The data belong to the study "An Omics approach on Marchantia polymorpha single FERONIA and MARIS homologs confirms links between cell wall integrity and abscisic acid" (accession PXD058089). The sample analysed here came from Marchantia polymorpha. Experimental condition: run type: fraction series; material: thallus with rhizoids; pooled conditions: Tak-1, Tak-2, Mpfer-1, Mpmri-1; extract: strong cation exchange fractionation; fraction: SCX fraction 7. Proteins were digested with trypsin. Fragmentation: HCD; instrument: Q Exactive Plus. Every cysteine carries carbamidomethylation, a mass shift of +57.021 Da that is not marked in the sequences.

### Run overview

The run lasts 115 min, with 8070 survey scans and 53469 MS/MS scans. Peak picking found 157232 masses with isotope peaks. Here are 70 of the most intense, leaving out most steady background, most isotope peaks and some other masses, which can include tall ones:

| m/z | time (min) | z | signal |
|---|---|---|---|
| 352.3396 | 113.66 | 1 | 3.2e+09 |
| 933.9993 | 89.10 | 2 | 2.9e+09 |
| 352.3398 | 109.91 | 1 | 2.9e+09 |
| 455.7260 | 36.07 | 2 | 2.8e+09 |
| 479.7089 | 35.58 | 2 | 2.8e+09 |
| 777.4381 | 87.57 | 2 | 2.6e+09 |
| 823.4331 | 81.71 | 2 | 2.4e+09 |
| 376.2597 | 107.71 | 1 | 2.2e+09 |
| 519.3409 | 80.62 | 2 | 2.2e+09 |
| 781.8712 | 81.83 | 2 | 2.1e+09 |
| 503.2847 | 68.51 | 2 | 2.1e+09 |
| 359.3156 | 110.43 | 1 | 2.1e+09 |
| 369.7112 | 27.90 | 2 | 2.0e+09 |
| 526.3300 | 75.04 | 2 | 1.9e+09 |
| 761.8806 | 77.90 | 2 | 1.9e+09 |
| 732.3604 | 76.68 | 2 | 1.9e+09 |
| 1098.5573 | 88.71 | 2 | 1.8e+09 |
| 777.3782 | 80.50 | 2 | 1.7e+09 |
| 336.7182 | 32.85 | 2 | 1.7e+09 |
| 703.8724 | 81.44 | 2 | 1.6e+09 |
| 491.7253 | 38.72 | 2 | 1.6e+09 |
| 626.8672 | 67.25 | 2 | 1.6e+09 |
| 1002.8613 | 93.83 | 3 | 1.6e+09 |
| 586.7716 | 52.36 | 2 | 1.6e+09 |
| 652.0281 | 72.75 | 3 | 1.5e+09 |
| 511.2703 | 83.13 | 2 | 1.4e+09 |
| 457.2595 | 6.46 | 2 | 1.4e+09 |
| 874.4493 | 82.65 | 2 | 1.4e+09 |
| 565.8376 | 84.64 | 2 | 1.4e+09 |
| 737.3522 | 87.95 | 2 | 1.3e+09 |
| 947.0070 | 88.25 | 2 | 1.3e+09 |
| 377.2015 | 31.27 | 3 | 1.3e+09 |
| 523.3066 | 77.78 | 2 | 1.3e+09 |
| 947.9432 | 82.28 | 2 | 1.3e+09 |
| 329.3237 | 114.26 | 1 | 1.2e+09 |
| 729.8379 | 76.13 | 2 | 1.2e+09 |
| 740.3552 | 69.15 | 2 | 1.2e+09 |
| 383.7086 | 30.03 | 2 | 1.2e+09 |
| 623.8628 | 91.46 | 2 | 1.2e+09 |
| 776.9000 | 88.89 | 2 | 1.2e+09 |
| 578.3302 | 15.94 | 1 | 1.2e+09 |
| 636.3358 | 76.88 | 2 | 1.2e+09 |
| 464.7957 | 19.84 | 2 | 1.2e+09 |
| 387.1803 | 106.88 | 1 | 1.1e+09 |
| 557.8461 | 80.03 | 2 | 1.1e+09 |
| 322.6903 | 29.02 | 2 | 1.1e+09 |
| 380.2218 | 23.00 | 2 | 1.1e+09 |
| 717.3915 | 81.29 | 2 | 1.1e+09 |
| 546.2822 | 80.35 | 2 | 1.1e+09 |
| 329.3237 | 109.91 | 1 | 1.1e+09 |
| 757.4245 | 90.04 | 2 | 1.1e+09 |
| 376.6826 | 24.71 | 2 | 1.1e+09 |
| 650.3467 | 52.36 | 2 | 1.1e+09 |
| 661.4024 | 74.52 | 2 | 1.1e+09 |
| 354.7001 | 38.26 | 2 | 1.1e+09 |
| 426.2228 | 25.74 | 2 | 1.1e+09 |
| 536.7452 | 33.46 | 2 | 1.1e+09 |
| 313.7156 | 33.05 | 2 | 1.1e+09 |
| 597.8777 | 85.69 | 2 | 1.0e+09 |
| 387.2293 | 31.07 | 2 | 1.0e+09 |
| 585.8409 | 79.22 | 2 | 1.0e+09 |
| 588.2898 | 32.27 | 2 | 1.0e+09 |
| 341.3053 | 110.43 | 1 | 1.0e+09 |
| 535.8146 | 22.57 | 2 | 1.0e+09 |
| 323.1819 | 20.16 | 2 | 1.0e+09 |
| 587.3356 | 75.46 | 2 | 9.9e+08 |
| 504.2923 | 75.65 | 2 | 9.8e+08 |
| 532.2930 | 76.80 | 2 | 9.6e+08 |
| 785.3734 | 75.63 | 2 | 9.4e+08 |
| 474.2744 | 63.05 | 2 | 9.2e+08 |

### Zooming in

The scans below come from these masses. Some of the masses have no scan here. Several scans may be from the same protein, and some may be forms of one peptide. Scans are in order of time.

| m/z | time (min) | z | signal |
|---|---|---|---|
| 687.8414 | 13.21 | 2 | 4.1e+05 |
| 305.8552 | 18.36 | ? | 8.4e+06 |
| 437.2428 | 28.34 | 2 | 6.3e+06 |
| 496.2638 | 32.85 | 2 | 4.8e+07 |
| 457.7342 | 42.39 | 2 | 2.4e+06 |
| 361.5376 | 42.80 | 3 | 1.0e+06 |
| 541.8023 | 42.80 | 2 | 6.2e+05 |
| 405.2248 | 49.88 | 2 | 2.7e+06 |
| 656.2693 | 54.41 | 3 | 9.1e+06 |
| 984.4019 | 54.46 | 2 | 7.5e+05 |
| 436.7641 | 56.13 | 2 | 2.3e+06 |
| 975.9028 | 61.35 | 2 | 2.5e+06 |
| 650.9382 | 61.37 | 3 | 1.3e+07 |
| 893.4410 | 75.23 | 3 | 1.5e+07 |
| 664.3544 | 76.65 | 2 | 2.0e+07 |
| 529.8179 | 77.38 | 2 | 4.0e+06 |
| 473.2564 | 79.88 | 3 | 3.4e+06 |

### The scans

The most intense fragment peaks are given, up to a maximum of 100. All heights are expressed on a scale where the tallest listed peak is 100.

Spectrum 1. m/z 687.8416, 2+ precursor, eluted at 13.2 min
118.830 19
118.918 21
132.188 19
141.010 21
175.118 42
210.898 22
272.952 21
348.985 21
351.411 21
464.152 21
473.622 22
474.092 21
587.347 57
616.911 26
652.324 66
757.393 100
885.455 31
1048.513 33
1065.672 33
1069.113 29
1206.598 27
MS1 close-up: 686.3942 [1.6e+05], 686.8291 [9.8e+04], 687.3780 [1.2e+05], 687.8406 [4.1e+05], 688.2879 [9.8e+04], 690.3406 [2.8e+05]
Explained peaks: 175.118 [y1], 652.324 [y11^2+], 757.393 [y6], 885.455 [y7], 1048.513 [y8], 1206.598 [y10]
Suggested sequence: APGTYQPNKENR
Match confidence: confident, 99%
Alternatives: none
Source protein: Dirigent protein (Mp_5g16910, A0AAF6BJ45)

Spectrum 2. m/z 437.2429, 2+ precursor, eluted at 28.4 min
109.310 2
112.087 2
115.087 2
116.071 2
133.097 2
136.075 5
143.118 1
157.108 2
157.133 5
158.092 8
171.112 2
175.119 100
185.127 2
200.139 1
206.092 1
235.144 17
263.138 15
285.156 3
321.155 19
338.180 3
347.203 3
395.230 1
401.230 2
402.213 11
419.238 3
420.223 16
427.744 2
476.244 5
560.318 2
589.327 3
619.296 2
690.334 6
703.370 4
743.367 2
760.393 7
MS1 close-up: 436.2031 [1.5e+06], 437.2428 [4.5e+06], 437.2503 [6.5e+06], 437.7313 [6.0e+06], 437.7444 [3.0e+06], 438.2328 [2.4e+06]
Explained peaks: 112.087 [R-NH3 immonium], 143.118 [a2], 157.108 [y1-H2O], 158.092 [y1-NH3], 171.112 [b2], 175.119 [y1], 285.156 [b3], 347.203 [y3], 476.244 [y4], 589.327 [y5], 703.370 [y6], 743.367 [y7-NH3], 760.393 [y7]
Suggested sequence: LGNLETAR
Match confidence: confident, 99%
Alternatives: none
Source protein: Uncharacterized protein (AXG93_763s1020, A0A176WPN1)

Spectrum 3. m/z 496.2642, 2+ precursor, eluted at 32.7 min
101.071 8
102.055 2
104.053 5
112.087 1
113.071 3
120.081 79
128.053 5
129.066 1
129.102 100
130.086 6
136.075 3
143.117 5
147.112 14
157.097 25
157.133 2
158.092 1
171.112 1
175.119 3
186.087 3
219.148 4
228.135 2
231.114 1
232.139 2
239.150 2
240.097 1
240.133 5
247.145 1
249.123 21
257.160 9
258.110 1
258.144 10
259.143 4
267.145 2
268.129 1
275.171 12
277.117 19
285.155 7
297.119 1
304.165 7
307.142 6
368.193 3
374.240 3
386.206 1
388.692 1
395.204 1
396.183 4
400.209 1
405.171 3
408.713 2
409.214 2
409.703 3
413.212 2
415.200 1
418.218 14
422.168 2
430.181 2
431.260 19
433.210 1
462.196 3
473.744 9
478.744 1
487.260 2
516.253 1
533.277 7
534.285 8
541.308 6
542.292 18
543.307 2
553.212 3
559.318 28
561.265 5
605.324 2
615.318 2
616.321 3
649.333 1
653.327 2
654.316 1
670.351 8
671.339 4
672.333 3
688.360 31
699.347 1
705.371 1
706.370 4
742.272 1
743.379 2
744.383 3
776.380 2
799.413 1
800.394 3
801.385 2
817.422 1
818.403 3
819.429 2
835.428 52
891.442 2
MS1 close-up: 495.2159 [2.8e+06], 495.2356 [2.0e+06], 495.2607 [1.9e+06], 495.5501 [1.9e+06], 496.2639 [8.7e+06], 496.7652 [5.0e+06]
Explained peaks: 101.071 [Q immonium], 102.055 [E immonium], 120.081 [F immonium], 129.102 [a2], 130.086 [y1-NH3], 147.112 [y1], 157.097 [b2], 158.092 [internal-QG-CO], 186.087 [internal-QG], 219.148 [internal-VF-CO], 228.135 [internal-VQ], 240.097 [internal-EQ-H2O], 247.145 [internal-VF], 249.123 [internal-FE-CO], 257.160 [y2-H2O], 258.110 [internal-EQ], 258.144 [y2-NH3], 275.171 [y2], 277.117 [internal-FE], 285.155 [internal-QGV], 304.165 [b3], 374.240 [y3], 409.214 [y7-H2O^2+], 409.703 [y7-NH3^2+], 413.212 [internal-QGVQ], 415.200 [b4-H2O], 418.218 [y7^2+], 431.260 [y4], 433.210 [b4], 462.196 [internal-FEQG], 487.260 [parent-H2O^2+], 542.292 [y5-NH3], 559.318 [y5], 561.265 [b5], 670.351 [y6-H2O], 671.339 [y6-NH3], 688.360 [y6], 699.347 [b7-H2O], 817.422 [y7-H2O], 818.403 [y7-NH3], 835.428 [y7]
Suggested sequence: GVFEQGVQK
Match confidence: confident, 99%
Alternatives: none
Source protein: Aspartyl aminopeptidase (AXG93_1712s1670, A0A176VZ18)

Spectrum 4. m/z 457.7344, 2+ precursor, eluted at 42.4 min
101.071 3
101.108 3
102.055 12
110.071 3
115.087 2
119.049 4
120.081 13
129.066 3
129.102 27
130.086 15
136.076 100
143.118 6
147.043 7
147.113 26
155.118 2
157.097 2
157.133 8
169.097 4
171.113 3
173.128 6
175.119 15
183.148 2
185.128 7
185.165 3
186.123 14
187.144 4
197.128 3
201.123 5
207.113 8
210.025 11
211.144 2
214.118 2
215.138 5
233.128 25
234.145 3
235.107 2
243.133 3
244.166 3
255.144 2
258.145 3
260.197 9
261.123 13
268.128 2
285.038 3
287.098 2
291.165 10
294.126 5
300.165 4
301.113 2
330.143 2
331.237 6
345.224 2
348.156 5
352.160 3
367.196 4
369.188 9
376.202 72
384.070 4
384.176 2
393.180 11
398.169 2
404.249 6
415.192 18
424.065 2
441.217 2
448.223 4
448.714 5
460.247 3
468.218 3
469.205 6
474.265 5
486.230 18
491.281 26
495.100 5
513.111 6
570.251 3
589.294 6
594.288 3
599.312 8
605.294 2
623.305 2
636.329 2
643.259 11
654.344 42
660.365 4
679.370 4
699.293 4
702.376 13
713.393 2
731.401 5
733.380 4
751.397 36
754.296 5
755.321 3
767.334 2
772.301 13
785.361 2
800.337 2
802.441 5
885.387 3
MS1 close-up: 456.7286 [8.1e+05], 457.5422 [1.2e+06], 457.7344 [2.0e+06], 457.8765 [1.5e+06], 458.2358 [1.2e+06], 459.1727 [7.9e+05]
Explained peaks: 101.108 [K immonium], 129.102 [y1-H2O], 130.086 [y1-NH3], 136.076 [Y immonium], 143.118 [internal-LG-CO], 147.113 [y1], 171.113 [internal-LG], 173.128 [internal-SL-CO], 201.123 [internal-SL], 233.128 [a2], 234.145 [y2], 258.145 [internal-SLG], 261.123 [b2], 291.165 [y3], 330.143 [internal-PYS-H2O], 348.156 [internal-PYS], 367.196 [y7-H2O^2+], 376.202 [y7^2+], 404.249 [y4], 491.281 [y5], 605.294 [internal-PYSLGS], 636.329 [y6-H2O], 654.344 [y6], 733.380 [y7-H2O], 751.397 [y7]
Suggested sequence: YPYSLGSK
Match confidence: confident, 99%
Alternatives: none
Source protein: Galactosyl transferase GMA12/MNN10 family protein (AXG93_4079s1060, A0A176VTF4)
Probably co-isolated: NVIDEGIR/2 at m/z 458.25, with 175.119 [y1], 214.118 [b2], 345.224 [y3], 474.265 [y4], 589.294 [y5], 702.376 [y6]

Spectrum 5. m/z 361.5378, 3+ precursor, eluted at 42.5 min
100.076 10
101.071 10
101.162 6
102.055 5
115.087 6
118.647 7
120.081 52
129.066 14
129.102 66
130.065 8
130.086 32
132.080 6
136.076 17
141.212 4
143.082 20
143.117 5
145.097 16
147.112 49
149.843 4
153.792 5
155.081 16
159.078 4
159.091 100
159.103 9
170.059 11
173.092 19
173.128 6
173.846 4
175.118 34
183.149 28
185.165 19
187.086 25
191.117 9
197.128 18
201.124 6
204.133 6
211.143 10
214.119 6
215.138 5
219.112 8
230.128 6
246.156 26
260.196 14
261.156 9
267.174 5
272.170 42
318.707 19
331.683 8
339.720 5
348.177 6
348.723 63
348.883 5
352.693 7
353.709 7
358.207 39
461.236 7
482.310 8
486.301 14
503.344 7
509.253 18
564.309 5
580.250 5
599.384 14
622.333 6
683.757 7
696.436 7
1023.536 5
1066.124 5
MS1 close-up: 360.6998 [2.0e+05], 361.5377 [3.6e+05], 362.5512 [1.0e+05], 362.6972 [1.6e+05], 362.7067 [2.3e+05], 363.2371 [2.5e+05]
Explained peaks: 102.055 [a1], 129.102 [y1-H2O], 130.086 [y1-NH3], 147.112 [y1], 159.091 [W immonium], 173.092 [a2], 204.133 [y2], 261.156 [y3], 348.723 [y7^2+], 358.207 [y4], 486.301 [y5], 599.384 [y6], 696.436 [y7]
Suggested sequence: EAWPLKPGGK
Match confidence: confident, 99%
Alternatives: none
Source protein: Aspartyl aminopeptidase (AXG93_1712s1670, A0A176VZ18)

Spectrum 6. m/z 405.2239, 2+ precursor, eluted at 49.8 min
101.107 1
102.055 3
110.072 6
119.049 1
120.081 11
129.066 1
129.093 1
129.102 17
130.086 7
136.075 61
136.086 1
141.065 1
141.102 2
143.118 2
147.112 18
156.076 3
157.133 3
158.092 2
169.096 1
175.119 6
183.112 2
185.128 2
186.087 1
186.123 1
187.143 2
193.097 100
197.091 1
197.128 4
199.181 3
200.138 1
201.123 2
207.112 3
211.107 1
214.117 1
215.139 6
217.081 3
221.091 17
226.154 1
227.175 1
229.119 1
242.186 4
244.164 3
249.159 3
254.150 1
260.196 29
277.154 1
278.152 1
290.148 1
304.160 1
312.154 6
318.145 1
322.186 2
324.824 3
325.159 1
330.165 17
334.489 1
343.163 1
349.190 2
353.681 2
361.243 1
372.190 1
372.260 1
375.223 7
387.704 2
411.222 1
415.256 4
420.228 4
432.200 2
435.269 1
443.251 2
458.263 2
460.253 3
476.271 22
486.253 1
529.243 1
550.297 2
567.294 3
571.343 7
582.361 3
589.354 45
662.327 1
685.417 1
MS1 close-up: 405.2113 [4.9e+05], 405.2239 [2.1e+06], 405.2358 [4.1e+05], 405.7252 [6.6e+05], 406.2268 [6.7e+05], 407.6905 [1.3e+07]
Explained peaks: 101.107 [K immonium], 129.102 [y1-H2O], 130.086 [y1-NH3], 136.075 [Y immonium], 147.112 [y1], 187.143 [internal-LT-CO], 193.097 [a2], 197.128 [internal-LT-H2O], 201.123 [internal-DL-CO], 215.139 [internal-LT], 217.081 [internal-TD], 221.091 [b2], 229.119 [internal-DL], 242.186 [y2-H2O], 249.159 [internal-YL-CO], 260.196 [y2], 277.154 [internal-YL], 312.154 [internal-LTD-H2O], 330.165 [internal-LTD], 375.223 [y3], 443.251 [internal-LTDL], 458.263 [y4-H2O], 476.271 [y4], 571.343 [y5-H2O], 589.354 [y5]
Suggested sequence: GYLTDLK
Match confidence: fairly confident, 95%
Alternatives: none
Source protein: Uncharacterized protein (AXG93_763s1020, A0A176WPN1)

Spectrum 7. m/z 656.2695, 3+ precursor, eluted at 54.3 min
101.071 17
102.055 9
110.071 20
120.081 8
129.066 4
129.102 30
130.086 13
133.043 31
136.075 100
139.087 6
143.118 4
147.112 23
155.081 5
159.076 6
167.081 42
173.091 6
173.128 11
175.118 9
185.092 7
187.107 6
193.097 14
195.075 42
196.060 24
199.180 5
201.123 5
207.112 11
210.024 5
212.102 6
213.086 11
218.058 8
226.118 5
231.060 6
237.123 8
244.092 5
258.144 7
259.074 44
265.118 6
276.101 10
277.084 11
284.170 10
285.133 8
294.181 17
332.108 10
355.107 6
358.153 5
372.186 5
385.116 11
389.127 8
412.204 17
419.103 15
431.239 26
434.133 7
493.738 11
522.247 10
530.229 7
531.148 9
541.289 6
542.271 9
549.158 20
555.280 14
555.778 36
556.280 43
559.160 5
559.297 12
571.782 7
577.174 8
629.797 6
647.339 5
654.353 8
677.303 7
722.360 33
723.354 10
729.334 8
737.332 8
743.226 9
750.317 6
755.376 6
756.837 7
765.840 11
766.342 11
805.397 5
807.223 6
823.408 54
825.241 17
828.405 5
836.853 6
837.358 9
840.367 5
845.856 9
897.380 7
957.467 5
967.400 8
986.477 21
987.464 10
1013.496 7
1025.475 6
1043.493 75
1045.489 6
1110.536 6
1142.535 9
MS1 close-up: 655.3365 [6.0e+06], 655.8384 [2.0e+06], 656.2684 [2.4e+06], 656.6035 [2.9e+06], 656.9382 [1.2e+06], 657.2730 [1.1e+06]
Explained peaks: 101.071 [Q immonium], 102.055 [a1], 110.071 [H immonium], 120.081 [F immonium], 129.102 [y1-H2O], 130.086 [y1-NH3], 133.043 [C(cam) immonium], 136.075 [Y immonium], 147.112 [y1], 159.076 [internal-GT], 213.086 [b2-CH4SO], 218.058 [internal-CG], 231.060 [internal-DD], 237.123 [internal-YT-CO], 259.074 [b2-H2O], 265.118 [internal-YT], 277.084 [b2], 285.133 [internal-HF], 294.181 [y2], 332.108 [internal-TDD], 389.127 [internal-GTDD], 412.204 [y6^2+], 419.103 [b3-H2O], 431.239 [y3], 434.133 [internal-CGTD], 493.738 [y7^2+], 522.247 [y8^2+], 541.289 [y4-H2O], 542.271 [y4-NH3], 559.297 [y4], 571.782 [y9^2+], 577.174 [b5-H2O], 722.360 [y5], 737.332 [y12^2+], 756.837 [y13-H2O^2+], 765.840 [y13^2+], 766.342 [y13^2+ isotope], 805.397 [y6-H2O], 807.223 [b7-H2O], 823.408 [y6], 825.241 [b7], 836.853 [y14-H2O^2+], 837.358 [y14-H2O^2+ isotope], 845.856 [y14^2+], 986.477 [y7], 1025.475 [y8-H2O], 1043.493 [y8]
Suggested sequence: EM[+15.9949]CGTDDVGYTYQHFK
Match confidence: confident, 99%
Alternatives: none
Source protein: Aspartyl aminopeptidase (AXG93_1712s1670, A0A176VZ18)

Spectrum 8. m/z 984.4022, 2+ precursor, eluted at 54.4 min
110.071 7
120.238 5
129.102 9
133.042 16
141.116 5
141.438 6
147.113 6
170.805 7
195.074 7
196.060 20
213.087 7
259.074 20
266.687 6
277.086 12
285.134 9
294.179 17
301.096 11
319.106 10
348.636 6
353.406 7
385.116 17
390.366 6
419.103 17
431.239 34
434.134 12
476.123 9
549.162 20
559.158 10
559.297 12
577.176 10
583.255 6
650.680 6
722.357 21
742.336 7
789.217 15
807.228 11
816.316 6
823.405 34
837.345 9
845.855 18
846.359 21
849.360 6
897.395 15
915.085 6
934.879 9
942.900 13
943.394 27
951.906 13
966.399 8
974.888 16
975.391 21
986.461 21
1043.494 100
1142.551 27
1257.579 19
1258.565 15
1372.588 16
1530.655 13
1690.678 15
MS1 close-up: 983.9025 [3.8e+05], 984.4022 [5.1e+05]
Explained peaks: 110.071 [H immonium], 129.102 [y1-H2O], 133.042 [C(cam) immonium], 147.113 [y1], 213.087 [b2-CH4SO], 259.074 [b2-H2O], 277.086 [b2], 285.134 [internal-HF], 294.179 [y2], 301.096 [internal-CGT-H2O], 319.106 [internal-CGT], 419.103 [b3-H2O], 431.239 [y3], 434.134 [internal-CGTD], 476.123 [b4-H2O], 559.297 [y4], 577.176 [b5-H2O], 722.357 [y5], 807.228 [b7-H2O], 823.405 [y6], 837.345 [y14-NH3^2+], 845.855 [y14^2+], 846.359 [y14^2+ isotope], 974.888 [parent-H2O^2+], 975.391 [parent-NH3^2+], 986.461 [y7], 1043.494 [y8], 1142.551 [y9], 1257.579 [y10], 1372.588 [y11], 1530.655 [y13], 1690.678 [y14]
Suggested sequence: EM[+15.9949]CGTDDVGYTYQHFK at M+1
Match confidence: confident, 99%
Alternatives: none
Source protein: Aspartyl aminopeptidase (AXG93_1712s1670, A0A176VZ18)

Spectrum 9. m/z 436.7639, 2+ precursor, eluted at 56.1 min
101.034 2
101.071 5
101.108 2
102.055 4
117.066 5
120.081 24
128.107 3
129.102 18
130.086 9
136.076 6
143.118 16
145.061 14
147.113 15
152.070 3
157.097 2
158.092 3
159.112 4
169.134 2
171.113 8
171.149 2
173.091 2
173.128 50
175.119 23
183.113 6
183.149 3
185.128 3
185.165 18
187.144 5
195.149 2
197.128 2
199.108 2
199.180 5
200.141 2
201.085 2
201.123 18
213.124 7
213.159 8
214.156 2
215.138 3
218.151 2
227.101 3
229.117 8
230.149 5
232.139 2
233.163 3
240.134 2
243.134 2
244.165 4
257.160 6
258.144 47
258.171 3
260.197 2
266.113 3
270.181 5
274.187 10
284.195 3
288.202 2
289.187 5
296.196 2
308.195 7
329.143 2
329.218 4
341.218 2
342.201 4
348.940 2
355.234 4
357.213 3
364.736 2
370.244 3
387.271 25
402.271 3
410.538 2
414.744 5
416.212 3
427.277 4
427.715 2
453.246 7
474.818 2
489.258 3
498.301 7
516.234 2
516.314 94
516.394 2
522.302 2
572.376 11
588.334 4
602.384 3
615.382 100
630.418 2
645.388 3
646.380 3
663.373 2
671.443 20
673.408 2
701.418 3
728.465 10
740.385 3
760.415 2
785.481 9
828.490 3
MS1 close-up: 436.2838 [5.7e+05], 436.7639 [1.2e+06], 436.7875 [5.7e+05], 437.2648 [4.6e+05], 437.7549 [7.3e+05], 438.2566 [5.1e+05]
Explained peaks: 102.055 [E immonium], 117.066 [a2], 143.118 [internal-GL-CO], 145.061 [b2], 158.092 [y1-NH3], 171.113 [internal-GL], 175.119 [y1], 185.165 [internal-LV-CO], 201.123 [internal-VE-CO], 213.159 [internal-LV], 215.138 [internal-EI-CO], 229.117 [internal-VE], 230.149 [a3], 240.134 [b3-H2O], 243.134 [internal-EI], 257.160 [y2-NH3], 258.144 [b3], 270.181 [internal-GLV], 274.187 [y2], 308.195 [y5^2+], 329.218 [a4], 342.201 [internal-LVE], 357.213 [b4], 364.736 [y6^2+], 370.244 [y3-NH3], 387.271 [y3], 498.301 [y4-H2O], 516.314 [y4], 615.382 [y5], 728.465 [y6], 785.481 [y7]
Suggested sequence: SGLVEIVR
Match confidence: confident, 99%
Alternatives: none
Source protein: RRM domain-containing protein (Mp_5g17900, A0AAF6BJH8)

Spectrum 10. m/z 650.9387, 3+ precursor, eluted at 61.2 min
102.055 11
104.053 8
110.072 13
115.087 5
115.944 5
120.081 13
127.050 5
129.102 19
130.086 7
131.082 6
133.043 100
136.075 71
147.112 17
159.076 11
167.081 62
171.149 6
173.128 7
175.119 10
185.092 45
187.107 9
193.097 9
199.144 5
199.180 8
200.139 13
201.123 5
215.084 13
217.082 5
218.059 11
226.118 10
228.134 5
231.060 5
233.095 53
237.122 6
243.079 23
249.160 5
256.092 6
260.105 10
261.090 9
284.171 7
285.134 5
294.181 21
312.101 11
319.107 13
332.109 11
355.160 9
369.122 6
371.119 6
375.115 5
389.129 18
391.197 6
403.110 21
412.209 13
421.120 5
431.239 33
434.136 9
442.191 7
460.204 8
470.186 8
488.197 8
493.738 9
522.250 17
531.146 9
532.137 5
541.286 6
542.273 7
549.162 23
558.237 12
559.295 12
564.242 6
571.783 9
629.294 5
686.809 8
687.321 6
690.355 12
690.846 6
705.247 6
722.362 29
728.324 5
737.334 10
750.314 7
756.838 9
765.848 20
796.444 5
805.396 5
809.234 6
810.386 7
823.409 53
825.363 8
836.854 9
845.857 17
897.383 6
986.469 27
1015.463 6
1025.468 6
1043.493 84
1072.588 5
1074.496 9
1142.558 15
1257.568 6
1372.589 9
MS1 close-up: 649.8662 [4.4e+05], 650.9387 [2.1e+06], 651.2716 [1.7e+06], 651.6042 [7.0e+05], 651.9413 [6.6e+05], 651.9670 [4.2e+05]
Against scan 7, the neutral mass is about 15.99 Da lighter. Shared peaks include that scan's y7, y7^2+, y8, y8^2+, y9^2+, y12^2+, y13^2+ and y14^2+. Moved by the same mass: scan 7's b2 to 261.090, b7 to 809.234.
Explained peaks: 102.055 [a1], 104.053 [M immonium], 110.072 [H immonium], 120.081 [F immonium], 129.102 [y1-H2O], 130.086 [y1-NH3], 131.082 [internal-GT-CO], 133.043 [C(cam) immonium], 136.075 [Y immonium], 147.112 [y1], 159.076 [internal-GT], 217.082 [internal-TD], 218.059 [internal-CG], 231.060 [internal-DD], 233.095 [a2], 243.079 [b2-H2O], 261.090 [b2], 285.134 [internal-HF], 294.181 [y2], 319.107 [internal-CGT], 332.109 [internal-TDD], 389.129 [internal-GTDD], 403.110 [b3-H2O], 412.209 [y6^2+], 421.120 [b3], 431.239 [y3], 434.136 [internal-CGTD], 493.738 [y7^2+], 522.250 [y8^2+], 541.286 [y4-H2O], 542.273 [y4-NH3], 559.295 [y4], 564.242 [y14^3+], 571.783 [y9^2+], 629.294 [y10^2+], 686.809 [y11^2+], 722.362 [y5], 728.324 [y12-H2O^2+], 737.334 [y12^2+], 756.838 [y13-H2O^2+], 765.848 [y13^2+], 805.396 [y6-H2O], 809.234 [b7], 823.409 [y6], 836.854 [y14-H2O^2+], 845.857 [y14^2+], 986.469 [y7], 1025.468 [y8-H2O], 1043.493 [y8], 1142.558 [y9]
Suggested sequence: EMCGTDDVGYTYQHFK
Match confidence: confident, 99%
Alternatives: none
Source protein: Aspartyl aminopeptidase (AXG93_1712s1670, A0A176VZ18)

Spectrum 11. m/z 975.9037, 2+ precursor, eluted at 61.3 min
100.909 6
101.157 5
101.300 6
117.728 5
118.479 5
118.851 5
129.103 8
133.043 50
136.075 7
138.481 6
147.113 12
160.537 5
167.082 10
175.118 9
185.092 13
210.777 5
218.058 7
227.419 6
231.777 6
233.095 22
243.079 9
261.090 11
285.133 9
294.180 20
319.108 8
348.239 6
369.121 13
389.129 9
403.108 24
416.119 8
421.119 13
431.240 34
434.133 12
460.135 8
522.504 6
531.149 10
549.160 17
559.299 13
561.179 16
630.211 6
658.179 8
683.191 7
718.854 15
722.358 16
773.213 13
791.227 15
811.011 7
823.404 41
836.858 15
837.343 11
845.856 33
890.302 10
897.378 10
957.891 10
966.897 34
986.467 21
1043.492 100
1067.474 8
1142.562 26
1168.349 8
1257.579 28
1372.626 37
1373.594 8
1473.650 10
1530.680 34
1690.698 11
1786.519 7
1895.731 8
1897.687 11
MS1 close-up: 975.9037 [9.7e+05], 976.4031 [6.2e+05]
Same neutral mass as scan 10, in a different charge state and at about the same time. Shared peaks include that scan's y3, y4, y5, y6, y7, y8, y9 and y14^2+.
Explained peaks: 129.103 [y1-H2O], 133.043 [C(cam) immonium], 136.075 [Y immonium], 147.113 [y1], 218.058 [internal-CG], 233.095 [a2], 243.079 [b2-H2O], 261.090 [b2], 285.133 [internal-HF], 294.180 [y2], 319.108 [internal-CGT], 389.129 [internal-GTDD], 403.108 [b3-H2O], 421.119 [b3], 431.240 [y3], 434.133 [internal-CGTD], 460.135 [b4-H2O], 559.299 [y4], 561.179 [b5-H2O], 722.358 [y5], 791.227 [b7-H2O], 823.404 [y6], 836.858 [y14-H2O^2+], 837.343 [y14-NH3^2+], 845.856 [y14^2+], 890.302 [b8-H2O], 966.897 [parent-H2O^2+], 986.467 [y7], 1043.492 [y8], 1142.562 [y9], 1257.579 [y10], 1372.626 [y11], 1473.650 [y12], 1530.680 [y13], 1690.698 [y14]
Suggested sequence: EMCGTDDVGYTYQHFK
Match confidence: confident, 99%
Alternatives: none
Source protein: Aspartyl aminopeptidase (AXG93_1712s1670, A0A176VZ18)

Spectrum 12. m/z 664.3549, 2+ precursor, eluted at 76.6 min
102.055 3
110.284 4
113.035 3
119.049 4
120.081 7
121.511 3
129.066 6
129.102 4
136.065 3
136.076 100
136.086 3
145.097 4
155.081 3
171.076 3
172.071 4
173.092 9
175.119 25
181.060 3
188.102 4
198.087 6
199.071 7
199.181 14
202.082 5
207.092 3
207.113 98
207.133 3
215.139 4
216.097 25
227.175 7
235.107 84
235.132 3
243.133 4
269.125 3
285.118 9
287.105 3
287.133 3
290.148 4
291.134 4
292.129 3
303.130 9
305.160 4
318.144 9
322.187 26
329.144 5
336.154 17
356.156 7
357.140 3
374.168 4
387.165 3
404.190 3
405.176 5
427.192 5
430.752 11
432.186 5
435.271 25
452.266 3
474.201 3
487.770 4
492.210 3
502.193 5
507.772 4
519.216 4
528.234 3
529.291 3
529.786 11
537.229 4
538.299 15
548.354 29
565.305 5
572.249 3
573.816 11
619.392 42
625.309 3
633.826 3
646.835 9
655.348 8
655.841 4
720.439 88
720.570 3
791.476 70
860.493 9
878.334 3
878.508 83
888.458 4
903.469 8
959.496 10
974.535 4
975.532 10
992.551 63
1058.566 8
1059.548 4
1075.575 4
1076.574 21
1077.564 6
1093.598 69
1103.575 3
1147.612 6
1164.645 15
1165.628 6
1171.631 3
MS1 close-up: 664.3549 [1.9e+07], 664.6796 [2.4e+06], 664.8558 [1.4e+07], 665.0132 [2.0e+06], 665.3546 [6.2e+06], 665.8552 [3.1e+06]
Explained peaks: 120.081 [F immonium], 136.076 [Y immonium], 145.097 [internal-AT-CO], 155.081 [internal-AT-H2O], 173.092 [internal-AT], 175.119 [y1], 188.102 [internal-TN-CO], 198.087 [internal-TN-H2O], 199.181 [internal-LI-CO], 202.082 [internal-NS], 207.113 [a2], 216.097 [internal-TN], 227.175 [internal-LI], 235.107 [b2], 269.125 [internal-ATN-H2O], 285.118 [internal-TNS-H2O], 287.133 [internal-ATN], 303.130 [internal-TNS], 305.160 [y2-NH3], 318.144 [b3-H2O], 322.187 [y2], 336.154 [b3], 374.168 [internal-ATNS], 430.752 [y8-H2O^2+], 432.186 [b4-H2O], 435.271 [y3], 487.770 [y9-H2O^2+], 519.216 [b5-H2O], 537.229 [b5], 538.299 [y10-H2O^2+], 548.354 [y4], 573.816 [y11-H2O^2+], 619.392 [y5], 655.348 [parent-H2O^2+], 655.841 [parent-NH3^2+], 720.439 [y6], 791.476 [y7], 860.493 [y8-H2O], 878.508 [y8], 974.535 [y9-H2O], 975.532 [y9-NH3], 992.551 [y9], 1076.574 [y10-NH3], 1093.598 [y10], 1147.612 [y11-NH3], 1164.645 [y11]
Suggested sequence: YATNSATALIFR
Match confidence: confident, 99%
Alternatives: none
Source protein: Aspartyl aminopeptidase (AXG93_1712s1670, A0A176VZ18)

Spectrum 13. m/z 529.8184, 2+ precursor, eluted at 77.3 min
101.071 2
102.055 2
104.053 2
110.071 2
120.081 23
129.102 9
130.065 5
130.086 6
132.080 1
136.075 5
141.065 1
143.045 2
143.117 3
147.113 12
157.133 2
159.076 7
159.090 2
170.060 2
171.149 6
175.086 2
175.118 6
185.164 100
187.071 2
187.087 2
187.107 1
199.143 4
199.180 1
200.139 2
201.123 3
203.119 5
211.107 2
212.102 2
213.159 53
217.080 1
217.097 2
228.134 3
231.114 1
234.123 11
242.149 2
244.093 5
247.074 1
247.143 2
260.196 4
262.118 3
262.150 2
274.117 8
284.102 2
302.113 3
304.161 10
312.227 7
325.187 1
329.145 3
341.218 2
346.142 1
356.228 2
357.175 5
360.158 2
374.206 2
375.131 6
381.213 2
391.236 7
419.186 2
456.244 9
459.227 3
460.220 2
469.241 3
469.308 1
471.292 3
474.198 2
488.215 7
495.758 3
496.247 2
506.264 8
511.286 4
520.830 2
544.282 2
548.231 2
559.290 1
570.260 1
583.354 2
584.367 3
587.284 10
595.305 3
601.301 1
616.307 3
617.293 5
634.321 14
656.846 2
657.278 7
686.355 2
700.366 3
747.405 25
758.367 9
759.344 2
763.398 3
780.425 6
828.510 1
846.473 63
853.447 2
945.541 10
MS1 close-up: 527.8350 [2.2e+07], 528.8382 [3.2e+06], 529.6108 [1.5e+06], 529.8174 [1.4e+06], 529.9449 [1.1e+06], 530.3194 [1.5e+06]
Explained peaks: 101.071 [Q immonium], 104.053 [M immonium], 129.102 [y1-H2O], 130.086 [y1-NH3], 147.113 [y1], 171.149 [internal-VV-CO], 185.164 [a2], 199.143 [internal-VV], 213.159 [b2], 242.149 [internal-IQ], 244.093 [internal-QD], 247.074 [internal-DM], 260.196 [y2], 312.227 [b3], 341.218 [internal-VIQ], 357.175 [internal-IQD], 360.158 [internal-DMI], 374.206 [y6^2+], 375.131 [internal-QDM], 391.236 [y3], 456.244 [internal-VIQD], 488.215 [internal-IQDM], 506.264 [y4], 616.307 [y5-H2O], 617.293 [y5-NH3], 634.321 [y5], 747.405 [y6], 846.473 [y7], 945.541 [y8]
Suggested sequence: IVVIQDMIK
Match confidence: confident, 99%
Alternatives: none
Source protein: NADPH:adrenodoxin oxidoreductase, mitochondrial (AXG93_3415s1040, A0A176WF58)

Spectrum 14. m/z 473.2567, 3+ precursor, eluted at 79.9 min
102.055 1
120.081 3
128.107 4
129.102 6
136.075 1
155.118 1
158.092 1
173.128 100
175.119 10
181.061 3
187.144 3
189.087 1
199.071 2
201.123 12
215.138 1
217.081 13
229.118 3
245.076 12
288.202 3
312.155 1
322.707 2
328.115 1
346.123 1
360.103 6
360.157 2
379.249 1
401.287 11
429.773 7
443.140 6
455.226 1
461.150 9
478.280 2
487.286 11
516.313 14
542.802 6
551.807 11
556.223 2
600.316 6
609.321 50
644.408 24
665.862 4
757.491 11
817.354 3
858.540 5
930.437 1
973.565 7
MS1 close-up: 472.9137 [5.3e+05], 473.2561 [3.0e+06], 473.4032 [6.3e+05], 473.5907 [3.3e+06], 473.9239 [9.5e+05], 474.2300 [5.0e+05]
Explained peaks: 102.055 [E immonium], 158.092 [y1-NH3], 173.128 [a2], 175.119 [y1], 187.144 [internal-TI-CO], 189.087 [internal-DT-CO], 199.071 [internal-DT-H2O], 201.123 [b2], 215.138 [internal-TI], 217.081 [internal-DT], 229.118 [internal-LD], 245.076 [internal-DE], 288.202 [y2], 322.707 [y5^2+], 328.115 [internal-EDT-H2O], 346.123 [internal-EDT], 360.103 [internal-DED], 379.249 [y6^2+], 401.287 [y3], 429.773 [y7^2+], 461.150 [internal-DEDT], 478.280 [y8-H2O^2+], 487.286 [y8^2+], 516.313 [y4], 542.802 [y9-H2O^2+], 551.807 [y9^2+], 600.316 [y10-H2O^2+], 609.321 [y10^2+], 644.408 [y5], 665.862 [y11^2+], 757.491 [y6], 858.540 [y7], 973.565 [y8]
Suggested sequence: SLDEDTIKDILR
Match confidence: confident, 99%
Alternatives: none
Source protein: RRM domain-containing protein (Mp_5g17900, A0AAF6BJH8)

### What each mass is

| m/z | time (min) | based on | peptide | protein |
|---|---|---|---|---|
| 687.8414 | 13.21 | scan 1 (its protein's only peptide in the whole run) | APGTYQPNKENR | Dirigent protein (A0AAF6BJ45) (rests on one peptide) |
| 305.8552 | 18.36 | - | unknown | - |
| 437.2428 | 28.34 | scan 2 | LGNLETAR | Uncharacterized protein (A0A176WPN1) |
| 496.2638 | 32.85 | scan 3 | GVFEQGVQK | Aspartyl aminopeptidase (A0A176VZ18) |
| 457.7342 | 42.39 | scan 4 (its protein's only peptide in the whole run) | YPYSLGSK | Galactosyl transferase GMA12/MNN10 family protein (A0A176VTF4) (rests on one peptide) |
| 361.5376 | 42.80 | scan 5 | EAWPLKPGGK | Aspartyl aminopeptidase (A0A176VZ18) |
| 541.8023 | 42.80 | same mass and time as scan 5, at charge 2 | EAWPLKPGGK | Aspartyl aminopeptidase (A0A176VZ18) |
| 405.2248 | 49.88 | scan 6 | GYLTDLK | Uncharacterized protein (A0A176WPN1) |
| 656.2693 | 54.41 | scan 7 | EM[+15.9949]CGTDDVGYTYQHFK | Aspartyl aminopeptidase (A0A176VZ18) |
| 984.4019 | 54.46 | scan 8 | EM[+15.9949]CGTDDVGYTYQHFK at M+1 | Aspartyl aminopeptidase (A0A176VZ18) |
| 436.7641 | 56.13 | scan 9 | SGLVEIVR | RRM domain-containing protein (A0AAF6BJH8) |
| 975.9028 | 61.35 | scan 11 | EMCGTDDVGYTYQHFK | Aspartyl aminopeptidase (A0A176VZ18) |
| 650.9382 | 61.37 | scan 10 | EMCGTDDVGYTYQHFK | Aspartyl aminopeptidase (A0A176VZ18) |
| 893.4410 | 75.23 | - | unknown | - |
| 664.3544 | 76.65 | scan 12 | YATNSATALIFR | Aspartyl aminopeptidase (A0A176VZ18) |
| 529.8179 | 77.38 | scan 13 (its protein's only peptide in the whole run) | IVVIQDMIK | NADPH:adrenodoxin oxidoreductase, mitochondrial (A0A176WF58) (rests on one peptide) |
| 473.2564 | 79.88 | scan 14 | SLDEDTIKDILR | RRM domain-containing protein (A0AAF6BJH8) |

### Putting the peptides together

- Scans 2 and 6: 2 peptides of Uncharacterized protein (AXG93_763s1020, A0A176WPN1). These scans cover residues 268-274 and 718-725 of its 1154 residues.
- Scans 3, 5, 7, 8, 10, 11 and 12: 4 peptides of Aspartyl aminopeptidase (AXG93_1712s1670, A0A176VZ18). These scans cover residues 183-192, 473-481, 523-534 and 586-601 of its 618 residues.
- Scans 9 and 14: 2 peptides of RRM domain-containing protein (Mp_5g17900, A0AAF6BJH8). These scans cover residues 292-299 and 490-501 of its 2143 residues.